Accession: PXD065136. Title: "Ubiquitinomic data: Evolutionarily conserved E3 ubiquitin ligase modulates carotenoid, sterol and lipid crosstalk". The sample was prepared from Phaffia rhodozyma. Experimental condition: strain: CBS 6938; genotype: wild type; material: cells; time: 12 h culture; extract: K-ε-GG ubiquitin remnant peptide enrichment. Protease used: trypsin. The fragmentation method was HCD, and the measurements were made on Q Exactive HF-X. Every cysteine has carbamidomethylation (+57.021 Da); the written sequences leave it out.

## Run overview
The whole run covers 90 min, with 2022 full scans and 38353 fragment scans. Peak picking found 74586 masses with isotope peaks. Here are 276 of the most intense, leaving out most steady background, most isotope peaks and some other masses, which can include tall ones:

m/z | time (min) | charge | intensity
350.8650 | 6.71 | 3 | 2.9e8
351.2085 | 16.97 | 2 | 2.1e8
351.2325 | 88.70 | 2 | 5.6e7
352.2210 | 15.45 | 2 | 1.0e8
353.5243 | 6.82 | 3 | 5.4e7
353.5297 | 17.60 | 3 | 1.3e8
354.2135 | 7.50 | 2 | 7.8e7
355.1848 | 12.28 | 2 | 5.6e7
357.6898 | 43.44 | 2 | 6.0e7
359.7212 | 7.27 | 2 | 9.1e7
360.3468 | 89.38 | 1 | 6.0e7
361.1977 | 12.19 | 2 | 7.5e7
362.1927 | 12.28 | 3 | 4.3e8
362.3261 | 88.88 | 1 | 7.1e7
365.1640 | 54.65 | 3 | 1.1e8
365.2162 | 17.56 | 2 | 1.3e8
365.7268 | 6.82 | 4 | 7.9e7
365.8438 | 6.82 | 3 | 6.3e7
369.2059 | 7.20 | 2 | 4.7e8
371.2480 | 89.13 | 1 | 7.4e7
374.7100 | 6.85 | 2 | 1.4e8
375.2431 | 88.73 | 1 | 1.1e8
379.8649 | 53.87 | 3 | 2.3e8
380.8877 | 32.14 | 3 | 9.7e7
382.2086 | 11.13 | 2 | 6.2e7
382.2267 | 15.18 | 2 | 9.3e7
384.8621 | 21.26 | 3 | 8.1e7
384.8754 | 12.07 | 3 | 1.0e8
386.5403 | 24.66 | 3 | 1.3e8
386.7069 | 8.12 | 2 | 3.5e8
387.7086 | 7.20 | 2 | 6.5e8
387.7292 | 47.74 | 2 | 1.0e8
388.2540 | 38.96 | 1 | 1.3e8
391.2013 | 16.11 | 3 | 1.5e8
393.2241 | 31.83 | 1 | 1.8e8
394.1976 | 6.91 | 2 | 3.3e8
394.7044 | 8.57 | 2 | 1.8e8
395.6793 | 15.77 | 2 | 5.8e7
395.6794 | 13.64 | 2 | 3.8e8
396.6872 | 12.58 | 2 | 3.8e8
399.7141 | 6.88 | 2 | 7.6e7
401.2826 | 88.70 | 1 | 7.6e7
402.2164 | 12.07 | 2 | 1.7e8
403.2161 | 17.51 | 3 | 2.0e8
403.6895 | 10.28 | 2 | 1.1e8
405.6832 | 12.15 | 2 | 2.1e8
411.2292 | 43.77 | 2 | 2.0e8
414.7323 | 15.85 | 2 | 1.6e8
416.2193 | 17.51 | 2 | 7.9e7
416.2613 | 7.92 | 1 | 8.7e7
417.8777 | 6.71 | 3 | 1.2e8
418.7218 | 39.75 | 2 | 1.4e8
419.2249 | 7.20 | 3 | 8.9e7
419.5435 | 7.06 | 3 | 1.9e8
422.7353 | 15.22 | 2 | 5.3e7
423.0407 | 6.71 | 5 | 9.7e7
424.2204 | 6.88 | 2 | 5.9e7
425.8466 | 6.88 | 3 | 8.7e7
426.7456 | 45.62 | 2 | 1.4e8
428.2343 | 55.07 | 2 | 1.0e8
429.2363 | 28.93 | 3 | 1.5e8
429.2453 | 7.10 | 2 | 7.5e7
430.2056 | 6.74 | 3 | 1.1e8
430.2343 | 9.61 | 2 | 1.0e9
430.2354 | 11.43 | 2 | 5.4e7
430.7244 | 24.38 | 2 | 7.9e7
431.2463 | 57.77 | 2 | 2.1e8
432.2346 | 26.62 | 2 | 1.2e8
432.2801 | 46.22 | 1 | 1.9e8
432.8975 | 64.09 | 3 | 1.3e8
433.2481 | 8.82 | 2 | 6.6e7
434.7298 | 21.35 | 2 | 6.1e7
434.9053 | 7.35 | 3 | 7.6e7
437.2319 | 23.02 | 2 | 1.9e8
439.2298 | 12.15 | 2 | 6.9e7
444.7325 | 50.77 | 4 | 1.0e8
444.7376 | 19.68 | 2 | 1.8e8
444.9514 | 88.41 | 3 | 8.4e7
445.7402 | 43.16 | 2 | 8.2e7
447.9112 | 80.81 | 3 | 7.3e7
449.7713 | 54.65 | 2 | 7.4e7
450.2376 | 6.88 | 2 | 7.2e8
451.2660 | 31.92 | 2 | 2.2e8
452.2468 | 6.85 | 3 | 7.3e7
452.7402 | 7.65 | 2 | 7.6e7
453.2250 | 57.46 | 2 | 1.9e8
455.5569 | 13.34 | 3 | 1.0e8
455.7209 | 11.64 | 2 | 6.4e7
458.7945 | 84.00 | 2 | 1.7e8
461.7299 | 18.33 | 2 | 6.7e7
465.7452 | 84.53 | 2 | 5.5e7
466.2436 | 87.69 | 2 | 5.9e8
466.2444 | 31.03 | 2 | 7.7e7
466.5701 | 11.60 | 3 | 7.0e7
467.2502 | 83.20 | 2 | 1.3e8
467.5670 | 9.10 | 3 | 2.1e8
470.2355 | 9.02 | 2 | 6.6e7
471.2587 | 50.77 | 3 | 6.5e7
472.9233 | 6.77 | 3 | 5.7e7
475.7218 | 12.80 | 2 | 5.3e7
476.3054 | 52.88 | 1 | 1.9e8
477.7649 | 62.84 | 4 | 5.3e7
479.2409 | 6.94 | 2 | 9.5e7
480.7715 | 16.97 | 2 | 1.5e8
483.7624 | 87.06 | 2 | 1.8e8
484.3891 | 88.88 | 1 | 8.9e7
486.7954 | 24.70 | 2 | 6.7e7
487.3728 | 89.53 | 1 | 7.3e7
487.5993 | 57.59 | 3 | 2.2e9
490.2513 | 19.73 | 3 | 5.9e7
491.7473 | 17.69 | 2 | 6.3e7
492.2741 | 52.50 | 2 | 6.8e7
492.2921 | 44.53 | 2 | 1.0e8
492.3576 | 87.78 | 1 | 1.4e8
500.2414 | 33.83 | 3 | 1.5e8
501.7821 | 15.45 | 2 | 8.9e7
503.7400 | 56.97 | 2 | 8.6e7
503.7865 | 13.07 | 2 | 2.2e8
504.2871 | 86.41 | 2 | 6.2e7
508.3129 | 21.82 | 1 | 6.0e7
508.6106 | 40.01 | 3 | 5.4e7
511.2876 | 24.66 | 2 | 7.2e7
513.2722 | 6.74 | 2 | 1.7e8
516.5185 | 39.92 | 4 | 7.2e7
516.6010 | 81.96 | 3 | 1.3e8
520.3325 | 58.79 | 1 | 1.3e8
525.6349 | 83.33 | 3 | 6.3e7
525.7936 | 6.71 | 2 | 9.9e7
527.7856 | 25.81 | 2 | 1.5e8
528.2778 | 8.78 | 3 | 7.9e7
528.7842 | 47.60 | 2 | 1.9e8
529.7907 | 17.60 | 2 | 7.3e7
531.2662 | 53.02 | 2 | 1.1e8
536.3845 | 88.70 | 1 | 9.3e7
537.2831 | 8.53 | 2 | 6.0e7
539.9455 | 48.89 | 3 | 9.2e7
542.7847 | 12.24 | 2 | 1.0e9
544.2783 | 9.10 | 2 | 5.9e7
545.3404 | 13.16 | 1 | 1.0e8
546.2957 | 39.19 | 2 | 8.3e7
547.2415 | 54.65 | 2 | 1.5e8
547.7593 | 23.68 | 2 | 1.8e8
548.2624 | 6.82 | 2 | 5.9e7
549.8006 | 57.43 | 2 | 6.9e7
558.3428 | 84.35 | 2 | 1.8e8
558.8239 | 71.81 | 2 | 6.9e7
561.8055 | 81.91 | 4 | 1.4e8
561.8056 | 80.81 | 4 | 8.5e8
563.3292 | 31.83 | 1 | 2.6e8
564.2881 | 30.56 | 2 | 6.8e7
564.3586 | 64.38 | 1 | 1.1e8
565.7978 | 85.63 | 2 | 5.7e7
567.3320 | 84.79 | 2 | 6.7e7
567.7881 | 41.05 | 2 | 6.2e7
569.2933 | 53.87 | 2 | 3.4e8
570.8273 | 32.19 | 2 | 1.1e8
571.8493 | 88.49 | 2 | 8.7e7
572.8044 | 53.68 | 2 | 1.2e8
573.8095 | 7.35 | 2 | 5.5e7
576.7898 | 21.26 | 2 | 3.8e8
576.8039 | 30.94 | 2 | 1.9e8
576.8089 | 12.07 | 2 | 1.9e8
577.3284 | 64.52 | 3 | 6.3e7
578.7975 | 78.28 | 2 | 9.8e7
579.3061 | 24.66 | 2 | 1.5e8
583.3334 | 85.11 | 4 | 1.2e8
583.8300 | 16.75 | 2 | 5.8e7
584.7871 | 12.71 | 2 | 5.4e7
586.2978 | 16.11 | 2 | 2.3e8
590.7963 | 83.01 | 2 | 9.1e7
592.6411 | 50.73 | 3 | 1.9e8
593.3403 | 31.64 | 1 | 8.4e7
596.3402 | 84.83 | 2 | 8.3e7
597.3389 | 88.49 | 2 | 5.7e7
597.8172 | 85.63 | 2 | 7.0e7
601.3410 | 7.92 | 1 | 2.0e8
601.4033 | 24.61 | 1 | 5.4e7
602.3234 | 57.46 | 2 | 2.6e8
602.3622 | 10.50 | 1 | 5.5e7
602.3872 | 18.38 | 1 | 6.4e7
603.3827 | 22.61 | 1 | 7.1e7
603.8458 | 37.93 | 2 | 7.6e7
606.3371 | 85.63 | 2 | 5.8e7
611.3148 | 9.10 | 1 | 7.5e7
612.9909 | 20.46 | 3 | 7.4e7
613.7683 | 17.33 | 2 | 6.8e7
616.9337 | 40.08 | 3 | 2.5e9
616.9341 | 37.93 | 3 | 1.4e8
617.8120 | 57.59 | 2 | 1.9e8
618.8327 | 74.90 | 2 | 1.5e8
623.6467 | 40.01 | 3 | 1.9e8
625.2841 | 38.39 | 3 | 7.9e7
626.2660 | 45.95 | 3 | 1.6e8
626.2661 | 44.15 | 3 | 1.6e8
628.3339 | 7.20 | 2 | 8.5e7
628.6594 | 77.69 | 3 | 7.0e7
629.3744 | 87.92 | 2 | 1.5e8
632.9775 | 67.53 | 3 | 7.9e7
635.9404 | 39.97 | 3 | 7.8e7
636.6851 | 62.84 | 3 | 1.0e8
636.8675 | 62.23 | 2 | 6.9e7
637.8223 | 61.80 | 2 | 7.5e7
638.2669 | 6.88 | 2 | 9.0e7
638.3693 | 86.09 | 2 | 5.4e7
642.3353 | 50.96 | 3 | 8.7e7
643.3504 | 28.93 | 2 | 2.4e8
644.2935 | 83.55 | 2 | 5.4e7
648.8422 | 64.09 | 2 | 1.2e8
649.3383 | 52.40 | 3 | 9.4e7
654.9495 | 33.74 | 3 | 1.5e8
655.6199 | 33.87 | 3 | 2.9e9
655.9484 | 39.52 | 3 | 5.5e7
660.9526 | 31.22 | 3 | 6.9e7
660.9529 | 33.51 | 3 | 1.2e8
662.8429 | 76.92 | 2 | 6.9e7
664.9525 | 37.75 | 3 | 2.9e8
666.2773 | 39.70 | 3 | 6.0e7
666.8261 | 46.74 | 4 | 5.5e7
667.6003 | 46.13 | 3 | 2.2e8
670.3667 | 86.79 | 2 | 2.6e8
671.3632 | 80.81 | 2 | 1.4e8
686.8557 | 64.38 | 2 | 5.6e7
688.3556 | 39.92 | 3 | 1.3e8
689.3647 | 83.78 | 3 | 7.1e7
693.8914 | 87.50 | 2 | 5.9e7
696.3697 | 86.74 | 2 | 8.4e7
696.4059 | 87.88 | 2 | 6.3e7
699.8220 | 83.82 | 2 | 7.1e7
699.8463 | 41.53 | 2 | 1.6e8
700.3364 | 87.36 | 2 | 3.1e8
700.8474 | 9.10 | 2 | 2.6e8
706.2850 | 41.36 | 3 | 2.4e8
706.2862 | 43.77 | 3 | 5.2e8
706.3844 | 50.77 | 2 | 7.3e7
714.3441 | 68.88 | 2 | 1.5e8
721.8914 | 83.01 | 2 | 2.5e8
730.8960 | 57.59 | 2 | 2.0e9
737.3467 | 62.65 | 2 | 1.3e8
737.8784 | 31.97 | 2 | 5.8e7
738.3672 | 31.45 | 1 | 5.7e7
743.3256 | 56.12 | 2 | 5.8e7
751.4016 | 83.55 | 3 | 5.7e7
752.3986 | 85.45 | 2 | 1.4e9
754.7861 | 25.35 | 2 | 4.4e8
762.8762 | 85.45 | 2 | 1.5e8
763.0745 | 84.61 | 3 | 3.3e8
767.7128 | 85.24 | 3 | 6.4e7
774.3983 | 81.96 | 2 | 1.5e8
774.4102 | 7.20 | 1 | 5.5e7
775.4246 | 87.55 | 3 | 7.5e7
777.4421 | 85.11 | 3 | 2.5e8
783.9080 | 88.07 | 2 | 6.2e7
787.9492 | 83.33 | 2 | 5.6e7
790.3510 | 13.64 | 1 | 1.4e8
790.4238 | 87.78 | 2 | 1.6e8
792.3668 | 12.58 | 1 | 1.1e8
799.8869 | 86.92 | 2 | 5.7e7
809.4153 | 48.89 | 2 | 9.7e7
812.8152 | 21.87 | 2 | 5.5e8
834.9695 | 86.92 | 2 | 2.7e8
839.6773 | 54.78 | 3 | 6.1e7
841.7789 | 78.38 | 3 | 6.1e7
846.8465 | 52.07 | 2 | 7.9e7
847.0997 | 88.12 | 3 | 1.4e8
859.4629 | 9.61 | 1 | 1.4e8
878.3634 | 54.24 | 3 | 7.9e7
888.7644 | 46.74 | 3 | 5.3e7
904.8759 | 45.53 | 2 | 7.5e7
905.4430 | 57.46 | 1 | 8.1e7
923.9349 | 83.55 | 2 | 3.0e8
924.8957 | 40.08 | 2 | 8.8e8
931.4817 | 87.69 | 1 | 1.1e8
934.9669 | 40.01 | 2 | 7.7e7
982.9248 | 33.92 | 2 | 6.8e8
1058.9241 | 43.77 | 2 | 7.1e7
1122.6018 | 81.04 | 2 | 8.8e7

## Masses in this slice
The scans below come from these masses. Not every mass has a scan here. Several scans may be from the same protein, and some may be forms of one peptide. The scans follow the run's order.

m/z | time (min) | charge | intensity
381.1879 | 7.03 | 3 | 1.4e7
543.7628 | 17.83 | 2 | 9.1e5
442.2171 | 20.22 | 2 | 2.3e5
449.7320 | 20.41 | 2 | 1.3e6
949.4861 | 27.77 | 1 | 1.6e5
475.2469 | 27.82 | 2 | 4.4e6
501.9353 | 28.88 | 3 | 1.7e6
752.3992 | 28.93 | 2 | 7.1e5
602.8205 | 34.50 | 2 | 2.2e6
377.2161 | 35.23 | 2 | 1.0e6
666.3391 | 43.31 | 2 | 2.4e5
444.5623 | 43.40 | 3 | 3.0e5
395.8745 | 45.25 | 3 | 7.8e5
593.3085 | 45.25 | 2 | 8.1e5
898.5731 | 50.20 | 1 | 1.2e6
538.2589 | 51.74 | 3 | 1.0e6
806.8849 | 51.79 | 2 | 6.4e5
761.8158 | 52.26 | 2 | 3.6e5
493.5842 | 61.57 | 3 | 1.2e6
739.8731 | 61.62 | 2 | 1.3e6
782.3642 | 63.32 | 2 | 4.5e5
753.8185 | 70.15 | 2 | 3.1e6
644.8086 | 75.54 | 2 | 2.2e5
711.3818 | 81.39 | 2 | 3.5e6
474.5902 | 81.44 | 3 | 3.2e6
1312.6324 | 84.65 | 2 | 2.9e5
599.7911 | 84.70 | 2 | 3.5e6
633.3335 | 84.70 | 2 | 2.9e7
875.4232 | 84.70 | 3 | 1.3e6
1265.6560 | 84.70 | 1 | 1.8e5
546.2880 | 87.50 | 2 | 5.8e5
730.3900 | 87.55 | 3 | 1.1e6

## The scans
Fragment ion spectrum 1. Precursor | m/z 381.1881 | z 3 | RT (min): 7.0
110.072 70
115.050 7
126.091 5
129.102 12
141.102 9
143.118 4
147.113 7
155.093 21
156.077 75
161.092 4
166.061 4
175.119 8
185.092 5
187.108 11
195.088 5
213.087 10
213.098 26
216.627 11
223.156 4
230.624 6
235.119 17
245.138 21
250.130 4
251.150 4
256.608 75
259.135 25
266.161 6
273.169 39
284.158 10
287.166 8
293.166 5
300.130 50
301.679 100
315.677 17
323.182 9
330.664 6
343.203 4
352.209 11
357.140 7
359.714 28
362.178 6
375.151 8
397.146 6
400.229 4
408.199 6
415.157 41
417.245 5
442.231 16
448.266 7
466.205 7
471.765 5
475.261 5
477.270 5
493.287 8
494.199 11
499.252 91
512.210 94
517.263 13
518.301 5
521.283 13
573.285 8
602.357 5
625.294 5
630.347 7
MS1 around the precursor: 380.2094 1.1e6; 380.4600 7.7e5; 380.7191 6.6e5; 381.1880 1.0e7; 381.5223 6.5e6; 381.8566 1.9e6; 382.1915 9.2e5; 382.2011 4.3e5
Annotation: -
What it could be: unknown

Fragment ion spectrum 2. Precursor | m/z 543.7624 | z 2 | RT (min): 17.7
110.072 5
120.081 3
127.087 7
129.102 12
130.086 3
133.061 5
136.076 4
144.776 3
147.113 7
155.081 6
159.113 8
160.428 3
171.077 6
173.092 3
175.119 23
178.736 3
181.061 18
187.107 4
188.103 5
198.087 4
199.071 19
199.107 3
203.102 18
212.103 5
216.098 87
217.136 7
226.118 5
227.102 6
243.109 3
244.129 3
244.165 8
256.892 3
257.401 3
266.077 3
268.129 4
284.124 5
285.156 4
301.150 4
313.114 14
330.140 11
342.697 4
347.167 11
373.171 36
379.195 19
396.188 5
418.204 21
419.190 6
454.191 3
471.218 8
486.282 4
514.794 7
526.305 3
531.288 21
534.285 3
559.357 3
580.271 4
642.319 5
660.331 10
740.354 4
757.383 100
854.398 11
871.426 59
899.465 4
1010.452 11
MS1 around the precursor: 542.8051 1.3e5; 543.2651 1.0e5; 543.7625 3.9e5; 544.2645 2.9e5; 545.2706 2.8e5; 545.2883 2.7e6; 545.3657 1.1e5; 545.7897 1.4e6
Annotation: 757.383 is y7+; 216.098 is b2+; 871.426 is y8+; 175.119 is y1+; 418.204 is y4+; 531.288 is y5+; 199.071 is b2-NH3+; 379.195 is y7++; 313.114 is b3-NH3+; 854.398 is y8-NH3+; 347.167 is y3+; 330.140 is b3+; 660.331 is y6+; 227.102 is internal-PE; 212.103 is internal-NP; 188.103 is a2+; 642.319 is y6-H2O+; 198.087 is b2-H2O+; 740.354 is b7+; 243.109 is internal-QN; 199.107 is internal-PE-CO
What it could be:
1) SQNPELAGDR, probability 99%

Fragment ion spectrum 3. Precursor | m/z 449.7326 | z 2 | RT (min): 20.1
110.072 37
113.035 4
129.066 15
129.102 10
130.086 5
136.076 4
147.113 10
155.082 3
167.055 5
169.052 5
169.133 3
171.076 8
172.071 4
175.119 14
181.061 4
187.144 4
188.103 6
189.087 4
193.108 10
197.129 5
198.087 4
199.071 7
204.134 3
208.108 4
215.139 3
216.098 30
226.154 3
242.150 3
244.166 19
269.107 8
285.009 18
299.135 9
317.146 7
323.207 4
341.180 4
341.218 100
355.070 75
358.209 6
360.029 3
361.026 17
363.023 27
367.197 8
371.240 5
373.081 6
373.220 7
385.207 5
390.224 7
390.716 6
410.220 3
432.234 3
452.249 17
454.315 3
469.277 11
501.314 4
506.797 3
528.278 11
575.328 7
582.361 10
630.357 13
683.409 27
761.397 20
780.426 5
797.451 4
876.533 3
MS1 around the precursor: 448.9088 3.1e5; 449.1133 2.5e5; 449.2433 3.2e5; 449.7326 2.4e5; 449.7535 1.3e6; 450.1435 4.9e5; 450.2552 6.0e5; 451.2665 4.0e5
Annotation: 110.072 is immonium H; 761.397 is y6+; 175.119 is y1+; 630.357 is y5+; 269.107 is b2+; 501.314 is y4+
What it could be:
1) HMENVLR, probability 90%
Likely co-fragmented peptide: TNTIQPPK (2+), giving 147.113 is y1+; 216.098 is b2+; 244.166 is y2+; 317.146 is b3+; 341.218 is y3+; 469.277 is y4+; 582.361 is y5+; 683.409 is y6+; 797.451 is y7+

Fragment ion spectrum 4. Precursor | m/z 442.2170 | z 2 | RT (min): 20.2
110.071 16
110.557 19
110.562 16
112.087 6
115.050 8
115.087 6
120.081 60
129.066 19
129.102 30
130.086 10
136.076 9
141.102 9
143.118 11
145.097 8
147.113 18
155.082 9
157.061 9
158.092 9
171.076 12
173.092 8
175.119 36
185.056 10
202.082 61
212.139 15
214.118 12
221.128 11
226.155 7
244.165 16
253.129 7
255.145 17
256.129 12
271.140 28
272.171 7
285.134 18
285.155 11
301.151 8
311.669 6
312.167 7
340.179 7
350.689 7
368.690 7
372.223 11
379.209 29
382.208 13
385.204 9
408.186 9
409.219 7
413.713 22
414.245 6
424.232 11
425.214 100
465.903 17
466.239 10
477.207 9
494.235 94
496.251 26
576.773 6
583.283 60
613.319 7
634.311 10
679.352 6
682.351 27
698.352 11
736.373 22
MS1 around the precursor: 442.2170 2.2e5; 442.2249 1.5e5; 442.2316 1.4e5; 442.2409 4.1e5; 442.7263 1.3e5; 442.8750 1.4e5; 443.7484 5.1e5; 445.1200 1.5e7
Annotation: 202.082 is b2+; 120.081 is immonium F; 583.283 is y5+; 175.119 is y1+; 682.351 is y6+; 496.251 is y4+; 185.056 is b2-NH3+; 158.092 is y1-NH3+; 301.151 is b3+; 409.219 is y3+; 112.087 is immonium R-NH3
What it could be:
1) SNVSSFSR, probability 99%

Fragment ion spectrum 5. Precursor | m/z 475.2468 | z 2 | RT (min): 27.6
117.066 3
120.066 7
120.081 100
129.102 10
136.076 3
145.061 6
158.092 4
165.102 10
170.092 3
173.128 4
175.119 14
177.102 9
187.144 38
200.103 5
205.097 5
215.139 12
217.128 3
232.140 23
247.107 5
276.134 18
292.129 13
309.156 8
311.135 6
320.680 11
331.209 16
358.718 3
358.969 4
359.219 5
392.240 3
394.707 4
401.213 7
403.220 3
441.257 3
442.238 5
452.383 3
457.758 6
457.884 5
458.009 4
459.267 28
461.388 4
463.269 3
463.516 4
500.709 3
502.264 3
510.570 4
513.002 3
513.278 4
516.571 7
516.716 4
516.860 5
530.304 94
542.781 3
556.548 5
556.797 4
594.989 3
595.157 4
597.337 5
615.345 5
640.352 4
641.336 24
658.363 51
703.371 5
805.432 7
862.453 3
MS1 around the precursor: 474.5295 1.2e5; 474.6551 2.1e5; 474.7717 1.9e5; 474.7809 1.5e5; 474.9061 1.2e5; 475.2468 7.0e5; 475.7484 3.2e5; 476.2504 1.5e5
Annotation: 120.081 is immonium F; 530.304 is y5+; 658.363 is y6+; 459.267 is y4+; 641.336 is y6-NH3+; 232.140 is y2+; 276.134 is internal-FQ; 331.209 is y3+; 175.119 is y1+; 292.129 is b3+; 177.102 is internal-GF-CO; 805.432 is y7+; 145.061 is b2+; 442.238 is y4-NH3+; 205.097 is internal-GF; 200.103 is internal-QA; 394.707 is y7-NH3++; 513.278 is y5-NH3+; 158.092 is y1-NH3+; 441.257 is y4-H2O+; 403.220 is y7++; 862.453 is y8+; 117.066 is a2+
What it could be:
1) SGFQAQVGR, probability 99%

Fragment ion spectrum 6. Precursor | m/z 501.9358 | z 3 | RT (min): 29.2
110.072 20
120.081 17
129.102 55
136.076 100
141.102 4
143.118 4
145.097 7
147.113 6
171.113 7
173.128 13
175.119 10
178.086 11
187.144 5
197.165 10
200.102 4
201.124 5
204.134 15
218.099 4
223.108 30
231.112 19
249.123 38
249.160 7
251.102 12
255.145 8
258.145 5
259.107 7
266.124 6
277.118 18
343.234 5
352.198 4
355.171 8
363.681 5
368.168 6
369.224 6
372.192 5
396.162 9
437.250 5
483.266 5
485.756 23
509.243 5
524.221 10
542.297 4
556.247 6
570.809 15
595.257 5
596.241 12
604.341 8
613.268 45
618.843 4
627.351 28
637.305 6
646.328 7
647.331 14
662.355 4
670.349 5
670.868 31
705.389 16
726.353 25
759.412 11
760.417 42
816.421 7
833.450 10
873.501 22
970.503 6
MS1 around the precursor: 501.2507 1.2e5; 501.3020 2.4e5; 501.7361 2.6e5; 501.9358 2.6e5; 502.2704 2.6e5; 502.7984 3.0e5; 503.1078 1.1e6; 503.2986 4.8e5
Annotation: 136.076 is immonium Y; 129.102 is y1-H2O+; 670.868 is y12++; 223.108 is a2+; 627.351 is y11++; 485.756 is y8++; 110.072 is immonium H; 705.389 is y6+; 204.134 is y2+; 570.809 is y10++; 251.102 is b2+; 833.450 is y7+; 604.341 is y5+; 816.421 is y7-NH3+; 147.113 is y1+; 970.503 is y8+; 258.145 is internal-SLG; 618.843 is y11-NH3++; 662.355 is y12-NH3++; 542.297 is y9++
What it could be:
1) YSLGLHQTTGK(gg)GK, probability 99%
Likely co-fragmented peptide: KILYNPPR (2+), giving 175.119 is y1+; 369.224 is y3+; 483.266 is y4+; 646.328 is y5+; 759.412 is y6+

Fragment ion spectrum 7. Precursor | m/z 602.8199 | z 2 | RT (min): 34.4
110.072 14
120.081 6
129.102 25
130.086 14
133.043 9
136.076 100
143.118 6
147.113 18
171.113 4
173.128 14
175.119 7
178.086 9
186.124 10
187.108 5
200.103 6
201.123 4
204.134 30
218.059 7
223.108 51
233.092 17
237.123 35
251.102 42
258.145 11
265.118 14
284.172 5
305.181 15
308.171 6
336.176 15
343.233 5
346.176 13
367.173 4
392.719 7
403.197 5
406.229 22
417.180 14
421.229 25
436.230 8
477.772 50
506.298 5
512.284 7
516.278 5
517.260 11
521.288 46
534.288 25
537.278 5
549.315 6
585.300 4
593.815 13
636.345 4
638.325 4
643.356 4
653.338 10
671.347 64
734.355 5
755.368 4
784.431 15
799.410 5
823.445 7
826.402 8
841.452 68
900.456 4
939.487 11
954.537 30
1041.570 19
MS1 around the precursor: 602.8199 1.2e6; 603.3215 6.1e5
Compared with scan 6, the neutral mass is about 299.16 Da lighter. The peaks in common include that scan's b2+, y1+ and y2+. Moved by the same mass, divided by the ion's charge: that scan's y5+ to 305.181 (y3+ here), y6+ to 406.229 (y4+ here), y9++ to 392.719 (y7++ here), y10++ to 421.229 (y8++ here), y11++ to 477.772 (y9++ here).
Annotation: 136.076 is immonium Y; 841.452 is y8+; 671.347 is b6+; 223.108 is a2+; 477.772 is y9++; 521.288 is y10++; 251.102 is b2+; 204.134 is y2+; 954.537 is y9+; 421.229 is y8++; 129.102 is y1-H2O+; 534.288 is b5+; 406.229 is y4+; 1041.570 is y10+; 147.113 is y1+; 233.092 is b2-H2O+; 305.181 is y3+; 336.176 is b6++; 784.431 is y7+; 173.128 is internal-SL-CO; 130.086 is y1-NH3+; 110.072 is immonium H; 346.176 is b3-H2O+; 593.815 is precursor-H2O++; 517.260 is y5-NH3+; 258.145 is internal-SLG; 186.124 is y2-H2O+; 653.338 is b6-H2O+; 436.230 is internal-GLHQ; 392.719 is y7++; 512.284 is y10-H2O++; 823.445 is y8-H2O+; 143.118 is internal-LG-CO; 308.171 is internal-GLH; 516.278 is b5-H2O+; 187.108 is y2-NH3+; 799.410 is b7+; 506.298 is a5+; 403.197 is b4-H2O+; 171.113 is internal-LG; 201.123 is internal-SL; 367.173 is internal-HQT; 643.356 is a6+; 900.456 is b8+
What it could be:
1) YSLGLHQTTGK, probability 99%

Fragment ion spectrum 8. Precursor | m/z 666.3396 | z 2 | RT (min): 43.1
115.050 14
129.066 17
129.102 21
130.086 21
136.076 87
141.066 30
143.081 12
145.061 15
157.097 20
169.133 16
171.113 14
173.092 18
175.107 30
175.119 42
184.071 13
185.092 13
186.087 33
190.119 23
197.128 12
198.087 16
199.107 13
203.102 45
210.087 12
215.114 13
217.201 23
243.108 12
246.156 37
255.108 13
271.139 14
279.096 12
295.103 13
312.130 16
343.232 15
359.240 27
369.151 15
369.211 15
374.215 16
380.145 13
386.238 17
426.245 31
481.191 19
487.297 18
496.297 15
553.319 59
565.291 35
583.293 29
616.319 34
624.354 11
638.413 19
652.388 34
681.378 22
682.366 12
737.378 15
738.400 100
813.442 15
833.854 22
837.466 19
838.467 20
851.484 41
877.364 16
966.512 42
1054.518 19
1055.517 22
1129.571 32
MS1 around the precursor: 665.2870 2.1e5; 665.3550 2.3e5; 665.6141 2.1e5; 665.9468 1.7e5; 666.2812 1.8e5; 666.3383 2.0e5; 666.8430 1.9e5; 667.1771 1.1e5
Annotation: 738.400 is y7+; 136.076 is immonium Y; 203.102 is b2+; 175.119 is y1+; 966.512 is y9+; 851.484 is y8+; 246.156 is y2+; 565.291 is y10++; 1129.571 is y10+; 426.245 is y8++; 175.107 is a2+; 681.378 is y6+; 481.191 is b4+; 487.297 is y4+; 374.215 is y3+; 115.050 is internal-GG; 171.113 is internal-LG; 185.092 is b2-H2O+; 380.145 is internal-TYD; 279.096 is internal-YD; 624.354 is y5+
What it could be:
1) TTYDLGGHLQAR, probability 99%

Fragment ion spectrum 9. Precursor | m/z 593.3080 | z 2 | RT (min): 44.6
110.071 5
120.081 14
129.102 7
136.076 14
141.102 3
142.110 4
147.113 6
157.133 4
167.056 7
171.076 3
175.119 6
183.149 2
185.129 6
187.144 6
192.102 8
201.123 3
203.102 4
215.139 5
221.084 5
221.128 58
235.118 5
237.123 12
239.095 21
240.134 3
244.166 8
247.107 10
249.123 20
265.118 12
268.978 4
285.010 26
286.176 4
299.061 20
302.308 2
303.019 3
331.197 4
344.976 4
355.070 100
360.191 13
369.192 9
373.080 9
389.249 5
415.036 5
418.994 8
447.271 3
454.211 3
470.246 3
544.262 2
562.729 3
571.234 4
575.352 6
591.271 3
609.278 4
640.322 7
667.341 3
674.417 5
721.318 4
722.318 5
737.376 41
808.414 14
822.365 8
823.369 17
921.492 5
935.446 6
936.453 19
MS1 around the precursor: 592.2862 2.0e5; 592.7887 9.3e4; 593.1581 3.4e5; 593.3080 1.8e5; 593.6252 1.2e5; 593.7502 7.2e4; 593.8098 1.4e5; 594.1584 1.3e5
Annotation: 737.376 is y6+; 136.076 is immonium Y; 808.414 is y7+; 360.191 is b3-H2O+; 237.123 is a2+; 265.118 is b2+; 247.107 is b2-H2O+; 369.192 is y6++; 129.102 is y1-H2O+; 640.322 is y5+; 147.113 is y1+; 921.492 is y8+; 110.071 is immonium H; 286.176 is internal-TIA; 454.211 is internal-PPQM; 591.271 is internal-PPQMH
What it could be:
1) YTIAPPQMHK, probability 99%

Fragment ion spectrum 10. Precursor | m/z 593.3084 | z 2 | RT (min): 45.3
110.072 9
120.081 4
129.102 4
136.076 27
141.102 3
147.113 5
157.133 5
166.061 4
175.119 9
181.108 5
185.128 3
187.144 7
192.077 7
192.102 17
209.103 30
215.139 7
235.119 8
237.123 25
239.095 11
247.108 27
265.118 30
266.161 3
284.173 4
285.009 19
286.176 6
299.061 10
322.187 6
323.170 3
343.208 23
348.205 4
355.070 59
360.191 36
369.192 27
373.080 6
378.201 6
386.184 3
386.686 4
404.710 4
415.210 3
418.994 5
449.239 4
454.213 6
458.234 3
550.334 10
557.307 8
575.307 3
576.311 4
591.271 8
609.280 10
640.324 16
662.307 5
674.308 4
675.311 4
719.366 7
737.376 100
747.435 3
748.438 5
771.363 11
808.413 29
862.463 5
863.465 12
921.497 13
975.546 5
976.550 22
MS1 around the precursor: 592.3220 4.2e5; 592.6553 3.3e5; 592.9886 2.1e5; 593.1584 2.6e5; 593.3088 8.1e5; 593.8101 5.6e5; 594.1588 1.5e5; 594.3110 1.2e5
Same precursor as scan 9. Shared peaks include that scan's b2+, y1+, y5+, y6+, y6++, y7+ and y8+.
Annotation: 737.376 is y6+; 360.191 is b3-H2O+; 265.118 is b2+; 808.413 is y7+; 369.192 is y6++; 136.076 is immonium Y; 247.108 is b2-H2O+; 237.123 is a2+; 640.324 is y5+; 921.497 is y8+; 110.072 is immonium H; 591.271 is internal-PPQMH; 187.144 is internal-TI-CO; 215.139 is internal-TI; 378.201 is b3+; 286.176 is internal-TIA; 454.213 is internal-PPQM; 147.113 is y1+; 157.133 is internal-IA-CO; 284.173 is y2+; 129.102 is y1-H2O+; 449.239 is b4+; 404.710 is y7++; 415.210 is y3+; 323.170 is internal-PPQ; 266.161 is y2-H2O+; 185.128 is internal-IA
What it could be:
1) YTIAPPQMHK, probability 99%

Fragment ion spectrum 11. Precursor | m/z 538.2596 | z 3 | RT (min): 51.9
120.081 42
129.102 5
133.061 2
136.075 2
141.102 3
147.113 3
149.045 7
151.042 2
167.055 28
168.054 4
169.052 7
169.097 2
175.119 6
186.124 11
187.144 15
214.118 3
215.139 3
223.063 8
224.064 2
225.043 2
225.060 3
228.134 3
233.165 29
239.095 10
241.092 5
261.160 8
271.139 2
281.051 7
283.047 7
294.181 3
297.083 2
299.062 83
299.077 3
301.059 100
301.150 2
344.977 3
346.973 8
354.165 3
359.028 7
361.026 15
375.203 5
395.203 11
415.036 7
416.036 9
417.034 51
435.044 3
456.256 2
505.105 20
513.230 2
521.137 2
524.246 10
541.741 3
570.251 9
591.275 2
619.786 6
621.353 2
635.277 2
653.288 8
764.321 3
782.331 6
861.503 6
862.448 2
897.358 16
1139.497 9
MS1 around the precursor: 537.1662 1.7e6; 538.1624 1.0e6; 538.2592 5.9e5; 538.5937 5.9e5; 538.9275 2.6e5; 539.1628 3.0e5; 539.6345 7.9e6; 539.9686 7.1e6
Annotation: 120.081 is immonium F; 233.165 is a2+; 897.358 is y7+; 395.203 is y3+; 524.246 is y4+; 1139.497 is y8+; 570.251 is y8++; 653.288 is y5+; 261.160 is b2+; 175.119 is y1+; 619.786 is y9++; 782.331 is y6+; 375.203 is b3+; 764.321 is y6-H2O+; 456.256 is b4-H2O+; 136.075 is immonium Y; 635.277 is y5-H2O+
What it could be:
1) FLNVK(gg)DEEEGYR, probability 99%

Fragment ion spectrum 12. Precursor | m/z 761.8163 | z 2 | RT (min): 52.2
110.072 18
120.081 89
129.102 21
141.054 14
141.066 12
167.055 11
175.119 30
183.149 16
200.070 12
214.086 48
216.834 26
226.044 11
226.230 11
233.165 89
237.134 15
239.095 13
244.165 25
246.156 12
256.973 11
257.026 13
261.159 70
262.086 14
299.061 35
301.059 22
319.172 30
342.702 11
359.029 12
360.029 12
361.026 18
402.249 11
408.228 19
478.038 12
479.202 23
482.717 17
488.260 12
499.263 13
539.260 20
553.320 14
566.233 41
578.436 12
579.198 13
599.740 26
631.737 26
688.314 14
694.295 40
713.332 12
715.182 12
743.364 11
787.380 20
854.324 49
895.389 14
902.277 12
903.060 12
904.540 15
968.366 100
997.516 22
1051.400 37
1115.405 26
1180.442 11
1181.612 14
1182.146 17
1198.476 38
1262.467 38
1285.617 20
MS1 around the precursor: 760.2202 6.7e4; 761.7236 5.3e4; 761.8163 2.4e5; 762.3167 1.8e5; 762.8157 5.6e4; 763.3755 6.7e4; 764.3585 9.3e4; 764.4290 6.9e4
Annotation: 968.366 is y8+; 233.165 is a2+; 120.081 is immonium F; 261.159 is b2+; 854.324 is y7+; 566.233 is y5+; 694.295 is y6+; 1198.476 is y10-CH4SO+; 1262.467 is y10+; 1051.400 is y9-CH4SO+; 319.172 is y3+; 175.119 is y1+; 1115.405 is y9+; 631.737 is y10++; 599.740 is y10-CH4SO++; 479.202 is y4+; 408.228 is b3+; 262.086 is internal-M(ox)N
What it could be:
1) IFFM(ox)NCQSCGSR, probability 99%

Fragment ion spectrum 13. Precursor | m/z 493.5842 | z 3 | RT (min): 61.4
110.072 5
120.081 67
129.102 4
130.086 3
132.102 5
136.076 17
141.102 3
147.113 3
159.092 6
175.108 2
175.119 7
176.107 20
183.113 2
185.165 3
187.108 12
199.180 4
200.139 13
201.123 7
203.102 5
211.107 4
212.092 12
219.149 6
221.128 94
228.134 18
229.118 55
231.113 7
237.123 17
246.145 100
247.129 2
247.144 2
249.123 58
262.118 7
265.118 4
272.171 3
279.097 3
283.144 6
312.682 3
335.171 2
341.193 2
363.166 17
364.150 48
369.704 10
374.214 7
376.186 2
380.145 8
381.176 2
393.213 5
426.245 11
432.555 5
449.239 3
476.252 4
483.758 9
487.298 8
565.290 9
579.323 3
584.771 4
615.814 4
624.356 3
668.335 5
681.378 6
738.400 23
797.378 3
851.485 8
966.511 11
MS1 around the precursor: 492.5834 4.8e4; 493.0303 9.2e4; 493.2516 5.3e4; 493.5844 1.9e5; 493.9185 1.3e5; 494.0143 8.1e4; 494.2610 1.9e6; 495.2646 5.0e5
Relative to scan 8, the neutral mass is about 147.07 Da heavier. Recurring here: that scan's y4+, y5+, y6+, y7+, y8+, y8++, y9+ and y10++.
Annotation: 221.128 is a2+; 120.081 is immonium F; 249.123 is b2+; 229.118 is internal-DL; 738.400 is y7+; 228.134 is internal-LGG; 136.076 is immonium Y; 237.123 is internal-TY-CO; 426.245 is y8++; 966.511 is y9+; 369.704 is y7++; 483.758 is y9++; 565.290 is y10++; 851.485 is y8+; 487.298 is y4+; 380.145 is internal-TYD; 201.123 is internal-DL-CO; 175.119 is y1+; 231.113 is b2-H2O+; 374.214 is y3+; 681.378 is y6+; 203.102 is internal-TT; 110.072 is immonium H; 615.814 is y11++; 265.118 is internal-TY; 279.097 is internal-YD; 624.356 is y5+; 312.682 is y5++; 341.193 is y6++; 175.108 is internal-TT-CO
What it could be:
1) FTTYDLGGHLQAR, probability 99%

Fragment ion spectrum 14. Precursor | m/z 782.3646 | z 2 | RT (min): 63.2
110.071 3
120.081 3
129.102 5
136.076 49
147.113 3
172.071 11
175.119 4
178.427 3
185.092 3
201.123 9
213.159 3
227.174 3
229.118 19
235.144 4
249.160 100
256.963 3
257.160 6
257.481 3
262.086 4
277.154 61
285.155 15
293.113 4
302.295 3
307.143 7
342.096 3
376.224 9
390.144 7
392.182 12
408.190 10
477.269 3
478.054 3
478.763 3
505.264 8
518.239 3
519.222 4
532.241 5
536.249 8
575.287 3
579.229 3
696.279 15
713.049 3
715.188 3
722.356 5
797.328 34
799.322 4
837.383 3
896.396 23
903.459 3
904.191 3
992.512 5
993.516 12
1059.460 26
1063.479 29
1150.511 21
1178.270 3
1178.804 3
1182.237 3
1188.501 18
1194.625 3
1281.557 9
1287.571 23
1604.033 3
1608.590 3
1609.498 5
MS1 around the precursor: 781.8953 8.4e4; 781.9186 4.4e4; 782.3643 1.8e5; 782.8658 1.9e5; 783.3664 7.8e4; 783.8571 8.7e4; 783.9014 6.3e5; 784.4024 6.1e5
Annotation: 249.160 is a2+; 277.154 is b2+; 136.076 is immonium Y; 797.328 is y6+; 1059.460 is y8+; 1287.571 is y10+; 896.396 is y7+; 229.118 is internal-VE; 1188.501 is y9+; 696.279 is y5+; 392.182 is internal-VEY; 408.190 is y3+; 376.224 is b3+; 201.123 is internal-VT; 505.264 is b4+; 536.249 is y4+; 307.143 is y2+; 390.144 is internal-TCQ; 129.102 is y1-H2O+; 293.113 is internal-EY; 519.222 is y4-NH3+; 262.086 is internal-TC; 213.159 is internal-IV; 147.113 is y1+; 477.269 is a4+; 518.239 is y4-H2O+
What it could be:
1) YIVEYVTCQTCK, probability 99%

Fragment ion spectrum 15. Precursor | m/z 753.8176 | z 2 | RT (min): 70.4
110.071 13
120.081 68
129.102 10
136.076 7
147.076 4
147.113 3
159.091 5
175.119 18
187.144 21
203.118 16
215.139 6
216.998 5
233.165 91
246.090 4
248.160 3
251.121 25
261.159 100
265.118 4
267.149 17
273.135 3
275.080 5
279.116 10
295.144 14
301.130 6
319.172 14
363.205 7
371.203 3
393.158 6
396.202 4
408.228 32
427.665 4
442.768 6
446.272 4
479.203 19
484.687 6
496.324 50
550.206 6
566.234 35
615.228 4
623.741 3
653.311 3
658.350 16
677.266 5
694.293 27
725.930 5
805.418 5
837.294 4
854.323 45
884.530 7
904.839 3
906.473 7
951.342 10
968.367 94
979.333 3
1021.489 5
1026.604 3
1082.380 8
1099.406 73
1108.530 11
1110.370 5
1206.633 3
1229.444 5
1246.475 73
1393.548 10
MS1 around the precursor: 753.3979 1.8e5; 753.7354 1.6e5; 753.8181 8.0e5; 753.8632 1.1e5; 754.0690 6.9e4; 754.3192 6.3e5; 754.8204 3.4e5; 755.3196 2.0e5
Compared with scan 12, the neutral mass is about 16.00 Da lighter. Shared peaks include scan 12's b3+, y1+, y3+, y4+, y5+, y6+, y7+ and y8+. Moved by the same mass, divided by the ion's charge: scan 12's y9+ to 1099.406, y10+ to 1246.475, y10++ to 623.741.
Annotation: 261.159 is b2+; 968.367 is y8+; 233.165 is a2+; 1246.475 is y10+; 1099.406 is y9+; 120.081 is immonium F; 854.323 is y7+; 566.234 is y5+; 408.228 is b3+; 694.293 is y6+; 251.121 is internal-FM-CO; 479.203 is y4+; 175.119 is y1+; 267.149 is internal-FF-CO; 295.144 is internal-FF; 319.172 is y3+; 951.342 is y8-NH3+; 279.116 is internal-FM; 1393.548 is y11+; 1082.380 is y9-NH3+; 393.158 is internal-FMN; 550.206 is y9++; 484.687 is y8++; 1229.444 is y10-NH3+; 677.266 is y6-NH3+; 275.080 is internal-NC; 615.228 is y10-NH3++; 837.294 is y7-NH3+; 246.090 is internal-MN; 427.665 is y7++; 623.741 is y10++; 653.311 is b5+
What it could be:
1) IFFMNCQSCGSR, probability 99%

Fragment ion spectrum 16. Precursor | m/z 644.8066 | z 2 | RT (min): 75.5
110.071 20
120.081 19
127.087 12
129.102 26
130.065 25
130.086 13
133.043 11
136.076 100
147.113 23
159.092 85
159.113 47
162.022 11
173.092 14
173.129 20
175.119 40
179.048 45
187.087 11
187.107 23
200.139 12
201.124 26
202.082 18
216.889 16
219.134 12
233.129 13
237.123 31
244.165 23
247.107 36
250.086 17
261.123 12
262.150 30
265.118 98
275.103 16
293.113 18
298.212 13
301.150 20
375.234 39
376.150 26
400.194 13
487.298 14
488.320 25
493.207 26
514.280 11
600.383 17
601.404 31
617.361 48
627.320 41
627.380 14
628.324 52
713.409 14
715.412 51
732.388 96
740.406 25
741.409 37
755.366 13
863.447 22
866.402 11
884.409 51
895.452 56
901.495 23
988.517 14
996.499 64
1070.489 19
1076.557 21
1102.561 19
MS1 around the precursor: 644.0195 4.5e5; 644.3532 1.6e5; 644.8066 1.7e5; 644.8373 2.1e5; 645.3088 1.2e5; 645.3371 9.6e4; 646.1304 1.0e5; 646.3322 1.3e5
Annotation: 136.076 is immonium Y; 265.118 is a2+; 732.388 is y6+; 996.499 is y8+; 895.452 is y7+; 617.361 is y5+; 175.119 is y1+; 375.234 is y3+; 262.150 is y2+; 376.150 is b3-H2O+; 488.320 is y4+; 293.113 is b2+; 275.103 is b2-H2O+
What it could be:
1) EYTYDELLSR, probability 99%
Likely co-fragmented peptide: SVNSWDIVVNR (2+), giving 187.107 is b2+; 301.150 is b3+; 487.298 is y4+; 600.383 is y5+; 715.412 is y6+; 988.517 is y8+; 1102.561 is y9+

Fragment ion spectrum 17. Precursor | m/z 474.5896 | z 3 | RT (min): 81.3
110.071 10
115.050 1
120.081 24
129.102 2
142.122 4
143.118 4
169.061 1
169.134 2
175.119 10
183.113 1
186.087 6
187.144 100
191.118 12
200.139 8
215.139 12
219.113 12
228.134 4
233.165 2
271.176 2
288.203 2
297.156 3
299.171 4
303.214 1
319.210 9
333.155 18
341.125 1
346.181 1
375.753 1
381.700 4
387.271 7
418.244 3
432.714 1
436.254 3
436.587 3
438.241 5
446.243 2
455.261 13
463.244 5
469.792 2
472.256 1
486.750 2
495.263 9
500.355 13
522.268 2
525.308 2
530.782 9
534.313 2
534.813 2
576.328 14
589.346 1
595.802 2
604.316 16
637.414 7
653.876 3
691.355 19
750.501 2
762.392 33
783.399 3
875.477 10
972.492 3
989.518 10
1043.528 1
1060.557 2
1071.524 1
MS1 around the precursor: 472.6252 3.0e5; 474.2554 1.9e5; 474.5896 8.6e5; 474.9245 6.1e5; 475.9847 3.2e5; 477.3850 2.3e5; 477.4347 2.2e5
Annotation: 187.144 is a2+; 762.392 is y6+; 120.081 is immonium F; 691.355 is y5+; 333.155 is internal-FAN; 604.316 is y10++; 576.328 is y4+; 219.113 is internal-FA; 215.139 is b2+; 191.118 is internal-FA-CO; 175.119 is y1+; 989.518 is y8+; 875.477 is y7+; 495.263 is y8++; 530.782 is y9++; 200.139 is internal-NL-CO; 186.087 is internal-AN; 463.244 is y3+; 438.241 is y7++; 381.700 is y6++; 299.171 is internal-ANL; 228.134 is internal-NL; 972.492 is y8-NH3+; 486.750 is y8-NH3++; 1060.557 is y9+; 522.268 is y9-NH3++; 595.802 is y10-NH3++; 303.214 is y2+; 346.181 is y5++; 1043.528 is y9-NH3+
What it could be:
1) TIFANLADICKR, probability 99%

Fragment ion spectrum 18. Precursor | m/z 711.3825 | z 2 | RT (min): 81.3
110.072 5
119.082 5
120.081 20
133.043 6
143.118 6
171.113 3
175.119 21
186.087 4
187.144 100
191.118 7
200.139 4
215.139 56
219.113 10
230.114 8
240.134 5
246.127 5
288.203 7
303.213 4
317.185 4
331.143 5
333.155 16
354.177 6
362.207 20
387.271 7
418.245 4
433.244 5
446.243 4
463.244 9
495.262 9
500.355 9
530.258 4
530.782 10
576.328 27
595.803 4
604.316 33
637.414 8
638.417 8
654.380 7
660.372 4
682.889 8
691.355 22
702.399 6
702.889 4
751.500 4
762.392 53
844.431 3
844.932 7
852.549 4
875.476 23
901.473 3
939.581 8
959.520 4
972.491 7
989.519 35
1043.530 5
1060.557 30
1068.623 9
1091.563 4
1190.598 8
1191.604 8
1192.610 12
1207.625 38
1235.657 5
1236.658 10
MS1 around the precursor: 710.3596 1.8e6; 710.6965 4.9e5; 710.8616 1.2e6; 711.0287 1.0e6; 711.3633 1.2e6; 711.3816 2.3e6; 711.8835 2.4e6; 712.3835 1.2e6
The same neutral mass as scan 17, at another charge and at about the same time. Shared peaks include scan 17's y5+, y6+, y7+, y8+, y8++, y9+, y9++ and y10++.
Annotation: 187.144 is a2+; 215.139 is b2+; 762.392 is y6+; 1207.625 is y10+; 989.519 is y8+; 604.316 is y10++; 1060.557 is y9+; 576.328 is y4+; 875.476 is y7+; 691.355 is y5+; 175.119 is y1+; 120.081 is immonium F; 362.207 is b3+; 333.155 is internal-FAN; 1192.610 is y10-NH3+ 2nd isotope; 530.782 is y9++; 219.113 is internal-FA; 495.262 is y8++; 463.244 is y3+; 1191.604 is y10-NH3+ isotope; 1190.598 is y10-NH3+; 191.118 is internal-FA-CO; 972.491 is y8-NH3+; 133.043 is immonium C(cam); 1043.530 is y9-NH3+; 433.244 is b4+; 303.213 is y2+; 595.803 is y10-NH3++; 186.087 is internal-AN; 959.520 is b9+; 530.258 is b5-NH3+; 446.243 is internal-IFAN; 660.372 is b6+
What it could be:
1) TIFANLADICKR, probability 99%

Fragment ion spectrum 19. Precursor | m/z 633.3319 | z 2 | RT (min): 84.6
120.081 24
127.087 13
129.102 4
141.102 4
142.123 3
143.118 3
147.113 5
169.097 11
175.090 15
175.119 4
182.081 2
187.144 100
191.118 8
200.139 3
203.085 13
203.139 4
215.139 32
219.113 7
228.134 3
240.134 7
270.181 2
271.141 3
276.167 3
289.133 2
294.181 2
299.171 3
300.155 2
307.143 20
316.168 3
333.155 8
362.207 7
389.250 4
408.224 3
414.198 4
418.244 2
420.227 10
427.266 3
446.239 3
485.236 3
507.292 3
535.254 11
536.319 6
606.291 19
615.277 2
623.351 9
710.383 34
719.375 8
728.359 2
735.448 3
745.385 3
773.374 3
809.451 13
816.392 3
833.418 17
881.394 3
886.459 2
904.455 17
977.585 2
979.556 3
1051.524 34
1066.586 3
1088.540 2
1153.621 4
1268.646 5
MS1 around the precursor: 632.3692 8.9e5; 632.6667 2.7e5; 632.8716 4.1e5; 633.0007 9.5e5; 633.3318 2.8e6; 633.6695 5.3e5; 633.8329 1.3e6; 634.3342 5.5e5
Relative to scan 17, this peptide measures about 156.10 Da lighter. Shared peaks include that scan's b2+. Shifted by that mass: that scan's y2+ to 147.113 (y1+ here), y3+ to 307.143 (y2+ here), y4+ to 420.227 (y3+ here), y5+ to 535.254 (y4+ here), y6+ to 606.291 (y5+ here).
Annotation: 187.144 is a2+; 1051.524 is y9+; 215.139 is b2+; 120.081 is immonium F; 307.143 is y2+; 606.291 is y5+; 833.418 is y7+; 904.455 is y8+; 535.254 is y4+; 420.227 is y3+; 191.118 is internal-FA-CO; 719.375 is y6+; 333.155 is internal-FAN; 219.113 is internal-FA; 362.207 is b3+; 147.113 is y1+; 414.198 is internal-NLAD; 129.102 is y1-H2O+; 200.139 is internal-NL-CO; 228.134 is internal-NL; 299.171 is internal-ANL; 446.239 is internal-IFAN; 816.392 is y7-NH3+; 289.133 is y2-H2O+; 300.155 is internal-LAD
What it could be:
1) TIFANLADICK, probability 99%

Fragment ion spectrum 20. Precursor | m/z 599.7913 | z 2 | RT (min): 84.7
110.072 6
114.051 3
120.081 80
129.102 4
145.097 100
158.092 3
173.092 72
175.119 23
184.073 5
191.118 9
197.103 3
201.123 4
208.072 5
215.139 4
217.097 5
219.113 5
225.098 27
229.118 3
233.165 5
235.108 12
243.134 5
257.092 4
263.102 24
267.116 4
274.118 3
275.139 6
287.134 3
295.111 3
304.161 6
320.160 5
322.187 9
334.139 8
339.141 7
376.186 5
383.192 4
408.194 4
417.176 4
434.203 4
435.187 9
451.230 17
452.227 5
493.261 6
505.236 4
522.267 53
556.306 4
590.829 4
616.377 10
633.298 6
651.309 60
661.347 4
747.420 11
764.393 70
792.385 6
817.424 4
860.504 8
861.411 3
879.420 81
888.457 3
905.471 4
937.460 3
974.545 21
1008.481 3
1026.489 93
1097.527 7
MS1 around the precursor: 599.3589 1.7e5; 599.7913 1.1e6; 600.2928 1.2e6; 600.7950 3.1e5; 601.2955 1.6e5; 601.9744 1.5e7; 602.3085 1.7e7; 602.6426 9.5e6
Annotation: 145.097 is a2+; 1026.489 is y8+; 879.420 is y7+; 120.081 is immonium F; 173.092 is b2+; 764.393 is y6+; 651.309 is y5+; 522.267 is y4+; 263.102 is internal-FD; 175.119 is y1+; 451.230 is y3+; 235.108 is internal-FD-CO; 191.118 is internal-AF-CO; 435.187 is b4+; 334.139 is internal-AFD; 1097.527 is y9+; 304.161 is y2+; 633.298 is y5-H2O+; 320.160 is b3+; 376.186 is internal-FDL; 219.113 is internal-AF; 243.134 is internal-LE; 215.139 is internal-LE-CO; 434.203 is y3-NH3+; 201.123 is internal-DL-CO; 505.236 is y4-NH3+; 417.176 is b4-H2O+; 158.092 is y1-NH3+; 1008.481 is y8-H2O+; 287.134 is y2-NH3+; 229.118 is internal-DL; 861.411 is y7-H2O+
What it could be:
1) TAFDLEAFER, probability 99%

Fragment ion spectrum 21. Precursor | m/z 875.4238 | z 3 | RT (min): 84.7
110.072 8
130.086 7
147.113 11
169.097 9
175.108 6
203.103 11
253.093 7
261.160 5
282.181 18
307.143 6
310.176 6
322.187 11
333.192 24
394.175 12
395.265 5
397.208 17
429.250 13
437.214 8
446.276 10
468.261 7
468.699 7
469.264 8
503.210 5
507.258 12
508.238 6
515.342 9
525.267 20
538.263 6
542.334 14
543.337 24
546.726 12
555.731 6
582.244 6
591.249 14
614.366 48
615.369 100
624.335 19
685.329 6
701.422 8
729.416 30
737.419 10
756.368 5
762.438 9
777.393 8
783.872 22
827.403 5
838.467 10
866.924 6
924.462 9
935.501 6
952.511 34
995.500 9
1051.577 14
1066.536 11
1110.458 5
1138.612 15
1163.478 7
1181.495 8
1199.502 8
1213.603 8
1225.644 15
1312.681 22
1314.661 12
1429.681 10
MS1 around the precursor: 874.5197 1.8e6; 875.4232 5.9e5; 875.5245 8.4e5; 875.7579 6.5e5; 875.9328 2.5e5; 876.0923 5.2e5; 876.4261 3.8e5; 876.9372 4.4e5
Annotation: 952.511 is y8+; 1312.681 is y12+; 525.267 is y4+; 624.335 is y5+; 397.208 is y3+; 1225.644 is y11+; 1138.612 is y10+; 1051.577 is y9+; 507.258 is y4-H2O+; 147.113 is y1+; 203.103 is b2+; 838.467 is y7+; 737.419 is y6+; 1181.495 is b14-H2O+; 1199.502 is b14+; 130.086 is y1-NH3+; 175.108 is a2+; 508.238 is y4-NH3+; 310.176 is y2+; 1110.458 is b13-H2O+
What it could be:
1) TTGSTSSGSSTSSALSSSVNTLVQSYK, probability 99%

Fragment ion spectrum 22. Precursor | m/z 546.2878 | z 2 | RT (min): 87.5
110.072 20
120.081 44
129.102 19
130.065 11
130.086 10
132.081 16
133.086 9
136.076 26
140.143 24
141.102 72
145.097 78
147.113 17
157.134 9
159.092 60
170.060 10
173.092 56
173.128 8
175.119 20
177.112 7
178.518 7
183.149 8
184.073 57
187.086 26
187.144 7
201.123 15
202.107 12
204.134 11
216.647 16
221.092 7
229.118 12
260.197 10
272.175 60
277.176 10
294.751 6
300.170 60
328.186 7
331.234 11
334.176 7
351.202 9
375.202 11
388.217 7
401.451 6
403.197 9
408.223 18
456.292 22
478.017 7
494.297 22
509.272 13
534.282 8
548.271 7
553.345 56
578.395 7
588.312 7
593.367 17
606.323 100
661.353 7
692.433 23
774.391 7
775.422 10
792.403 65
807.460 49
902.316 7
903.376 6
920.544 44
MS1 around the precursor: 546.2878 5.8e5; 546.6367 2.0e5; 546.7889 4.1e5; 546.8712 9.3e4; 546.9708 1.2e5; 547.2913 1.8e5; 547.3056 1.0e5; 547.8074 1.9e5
Annotation: 606.323 is y6+; 792.403 is y7+; 300.170 is b2+; 272.175 is a2+; 159.092 is immonium W; 120.081 is immonium F; 129.102 is y1-H2O+; 408.223 is y4+; 147.113 is y1+; 509.272 is y5+; 204.134 is y2+; 130.086 is y1-NH3+; 403.197 is internal-PTGF; 351.202 is y3+; 774.391 is y7-H2O+; 588.312 is y6-H2O+; 334.176 is y3-NH3+
What it could be:
1) LWWPTGFGK, probability 99%

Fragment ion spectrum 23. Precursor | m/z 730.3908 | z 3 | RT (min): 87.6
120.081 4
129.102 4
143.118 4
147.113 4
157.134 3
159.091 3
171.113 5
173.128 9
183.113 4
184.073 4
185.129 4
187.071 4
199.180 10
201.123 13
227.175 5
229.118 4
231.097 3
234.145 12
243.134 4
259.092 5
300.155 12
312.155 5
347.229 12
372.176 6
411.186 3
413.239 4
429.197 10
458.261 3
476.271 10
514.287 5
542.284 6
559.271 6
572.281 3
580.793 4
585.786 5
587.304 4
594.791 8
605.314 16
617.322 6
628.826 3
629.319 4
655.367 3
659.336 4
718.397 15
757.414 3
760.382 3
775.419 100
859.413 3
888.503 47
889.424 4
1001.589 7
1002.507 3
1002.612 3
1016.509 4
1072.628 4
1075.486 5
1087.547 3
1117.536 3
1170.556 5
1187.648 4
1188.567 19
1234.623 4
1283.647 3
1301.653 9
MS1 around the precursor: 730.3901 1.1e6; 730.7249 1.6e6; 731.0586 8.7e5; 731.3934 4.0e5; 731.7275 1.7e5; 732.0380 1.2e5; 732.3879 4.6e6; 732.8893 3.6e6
Annotation: 775.419 is y7+; 888.503 is y8+; 1188.567 is b10+; 605.314 is y5+; 718.397 is y6+; 201.123 is b2+; 234.145 is y2+; 347.229 is y3+; 300.155 is internal-LDA; 429.197 is internal-ELDA; 476.271 is y4+; 199.180 is internal-LL-CO; 173.128 is a2+; 1301.653 is b11+; 594.791 is b10++; 1001.589 is y9+; 559.271 is b9++; 372.176 is internal-IEE; 585.786 is b10-H2O++; 312.155 is b3-H2O+; 259.092 is internal-EE; 171.113 is internal-LG; 227.175 is internal-LL; 1170.556 is b10-H2O+; 129.102 is y1-H2O+; 1187.648 is y11+; 185.129 is internal-AL; 147.113 is y1+; 659.336 is b5+; 1072.628 is y10+; 413.239 is internal-LDAL; 143.118 is internal-LG-CO; 587.304 is y5-H2O+; 243.134 is internal-EL; 187.071 is internal-DA; 229.118 is internal-LD; 889.424 is b7+; 183.113 is b2-H2O+; 157.134 is internal-AL-CO; 231.097 is internal-TE; 757.414 is y7-H2O+; 1117.536 is b9+; 1283.647 is b11-H2O+; 760.382 is b6+; 458.261 is y4-H2O+; 1002.507 is b8+
What it could be:
1) LSESK(gg)TELDALLGIEELSK, probability 99%

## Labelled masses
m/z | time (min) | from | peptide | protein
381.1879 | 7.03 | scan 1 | unlabelled | -
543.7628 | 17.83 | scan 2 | SQNPELAGDR | Translation initiation factor 2, beta subunit (EIF-2beta) (A0A0F7SKF7)
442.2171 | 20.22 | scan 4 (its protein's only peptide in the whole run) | SNVSSFSR | L-lactate dehydrogenase (cytochrome) (A0A0F7SRZ6) (rests on one peptide)
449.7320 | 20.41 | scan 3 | HMENVLR | Translation initiation factor 2, beta subunit (EIF-2beta) (A0A0F7SKF7)
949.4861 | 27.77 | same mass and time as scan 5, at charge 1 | SGFQAQVGR | Translation initiation factor 2, beta subunit (EIF-2beta) (A0A0F7SKF7)
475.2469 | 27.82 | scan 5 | SGFQAQVGR | Translation initiation factor 2, beta subunit (EIF-2beta) (A0A0F7SKF7)
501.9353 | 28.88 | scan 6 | YSLGLHQTTGK(gg)GK | Small COPII coat GTPase SAR1 (A0A0F7SH71)
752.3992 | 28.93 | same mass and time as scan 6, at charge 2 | YSLGLHQTTGK(gg)GK | Small COPII coat GTPase SAR1 (A0A0F7SH71)
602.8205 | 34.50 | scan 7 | YSLGLHQTTGK | Small COPII coat GTPase SAR1 (A0A0F7SH71)
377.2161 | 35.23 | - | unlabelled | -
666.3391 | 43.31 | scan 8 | TTYDLGGHLQAR | Small COPII coat GTPase SAR1 (A0A0F7SH71)
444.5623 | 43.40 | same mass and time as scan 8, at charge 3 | TTYDLGGHLQAR | Small COPII coat GTPase SAR1 (A0A0F7SH71)
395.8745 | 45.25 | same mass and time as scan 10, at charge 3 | YTIAPPQMHK | Translation initiation factor 2, beta subunit (EIF-2beta) (A0A0F7SKF7)
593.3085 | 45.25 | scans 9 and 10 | YTIAPPQMHK | Translation initiation factor 2, beta subunit (EIF-2beta) (A0A0F7SKF7)
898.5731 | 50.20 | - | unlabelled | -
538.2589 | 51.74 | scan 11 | FLNVK(gg)DEEEGYR | Predicted membrane protein (A0A0F7SKZ7)
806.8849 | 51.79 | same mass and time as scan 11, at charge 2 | FLNVK(gg)DEEEGYR | Predicted membrane protein (A0A0F7SKZ7)
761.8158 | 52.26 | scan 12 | IFFM(ox)NCQSCGSR | Translation initiation factor 2, beta subunit (EIF-2beta) (A0A0F7SKF7)
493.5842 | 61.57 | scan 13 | FTTYDLGGHLQAR | Small COPII coat GTPase SAR1 (A0A0F7SH71)
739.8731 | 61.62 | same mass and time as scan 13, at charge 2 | FTTYDLGGHLQAR | Small COPII coat GTPase SAR1 (A0A0F7SH71)
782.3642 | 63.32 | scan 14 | YIVEYVTCQTCK | Translation initiation factor 2, beta subunit (EIF-2beta) (A0A0F7SKF7)
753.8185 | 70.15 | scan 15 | IFFMNCQSCGSR | Translation initiation factor 2, beta subunit (EIF-2beta) (A0A0F7SKF7)
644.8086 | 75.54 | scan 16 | EYTYDELLSR | Translation initiation factor 2, beta subunit (EIF-2beta) (A0A0F7SKF7)
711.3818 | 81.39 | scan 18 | TIFANLADICKR | Translation initiation factor 2, beta subunit (EIF-2beta) (A0A0F7SKF7)
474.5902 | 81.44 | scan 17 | TIFANLADICKR | Translation initiation factor 2, beta subunit (EIF-2beta) (A0A0F7SKF7)
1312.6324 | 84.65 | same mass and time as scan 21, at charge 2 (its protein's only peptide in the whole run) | TTGSTSSGSSTSSALSSSVNTLVQSYK | Dolichyl-diphosphooligosaccharide--protein glycosyltransferase subunit OST2 (A0A0F7SXL4) (rests on one peptide)
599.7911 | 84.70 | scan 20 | TAFDLEAFER | Translation initiation factor 2, beta subunit (EIF-2beta) (A0A0F7SKF7)
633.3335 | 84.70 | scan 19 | TIFANLADICK | Translation initiation factor 2, beta subunit (EIF-2beta) (A0A0F7SKF7)
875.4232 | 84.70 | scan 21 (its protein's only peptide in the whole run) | TTGSTSSGSSTSSALSSSVNTLVQSYK | Dolichyl-diphosphooligosaccharide--protein glycosyltransferase subunit OST2 (A0A0F7SXL4) (rests on one peptide)
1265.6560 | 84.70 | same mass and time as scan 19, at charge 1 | TIFANLADICK | Translation initiation factor 2, beta subunit (EIF-2beta) (A0A0F7SKF7)
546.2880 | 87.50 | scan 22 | LWWPTGFGK | Predicted membrane protein (A0A0F7SKZ7)
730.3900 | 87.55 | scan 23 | LSESK(gg)TELDALLGIEELSK | Small COPII coat GTPase SAR1 (A0A0F7SH71)

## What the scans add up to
- Scans 2, 3, 5, 9, 10, 12, 14, 15, 16, 17, 18, 19 and 20: 10 peptides of Translation initiation factor 2, beta subunit (EIF-2beta) (A0A0F7SKF7, Phaffia rhodozyma). These scans cover residues 116-125, 185-194, 201-210, 213-222, 228-239, 277-283, 285-296, 308-319 and 327-335 of its 343 residues.
- Scans 6, 7, 8, 13 and 23: 5 peptides of Small COPII coat GTPase SAR1 (A0A0F7SH71, Phaffia rhodozyma). These scans cover residues 66-78, 103-121 and 144-156 of its 191 residues.
- Scans 11 and 22: 2 peptides of Predicted membrane protein (A0A0F7SKZ7, Phaffia rhodozyma). These scans cover residues 560-568 and 1115-1126 of its 1137 residues.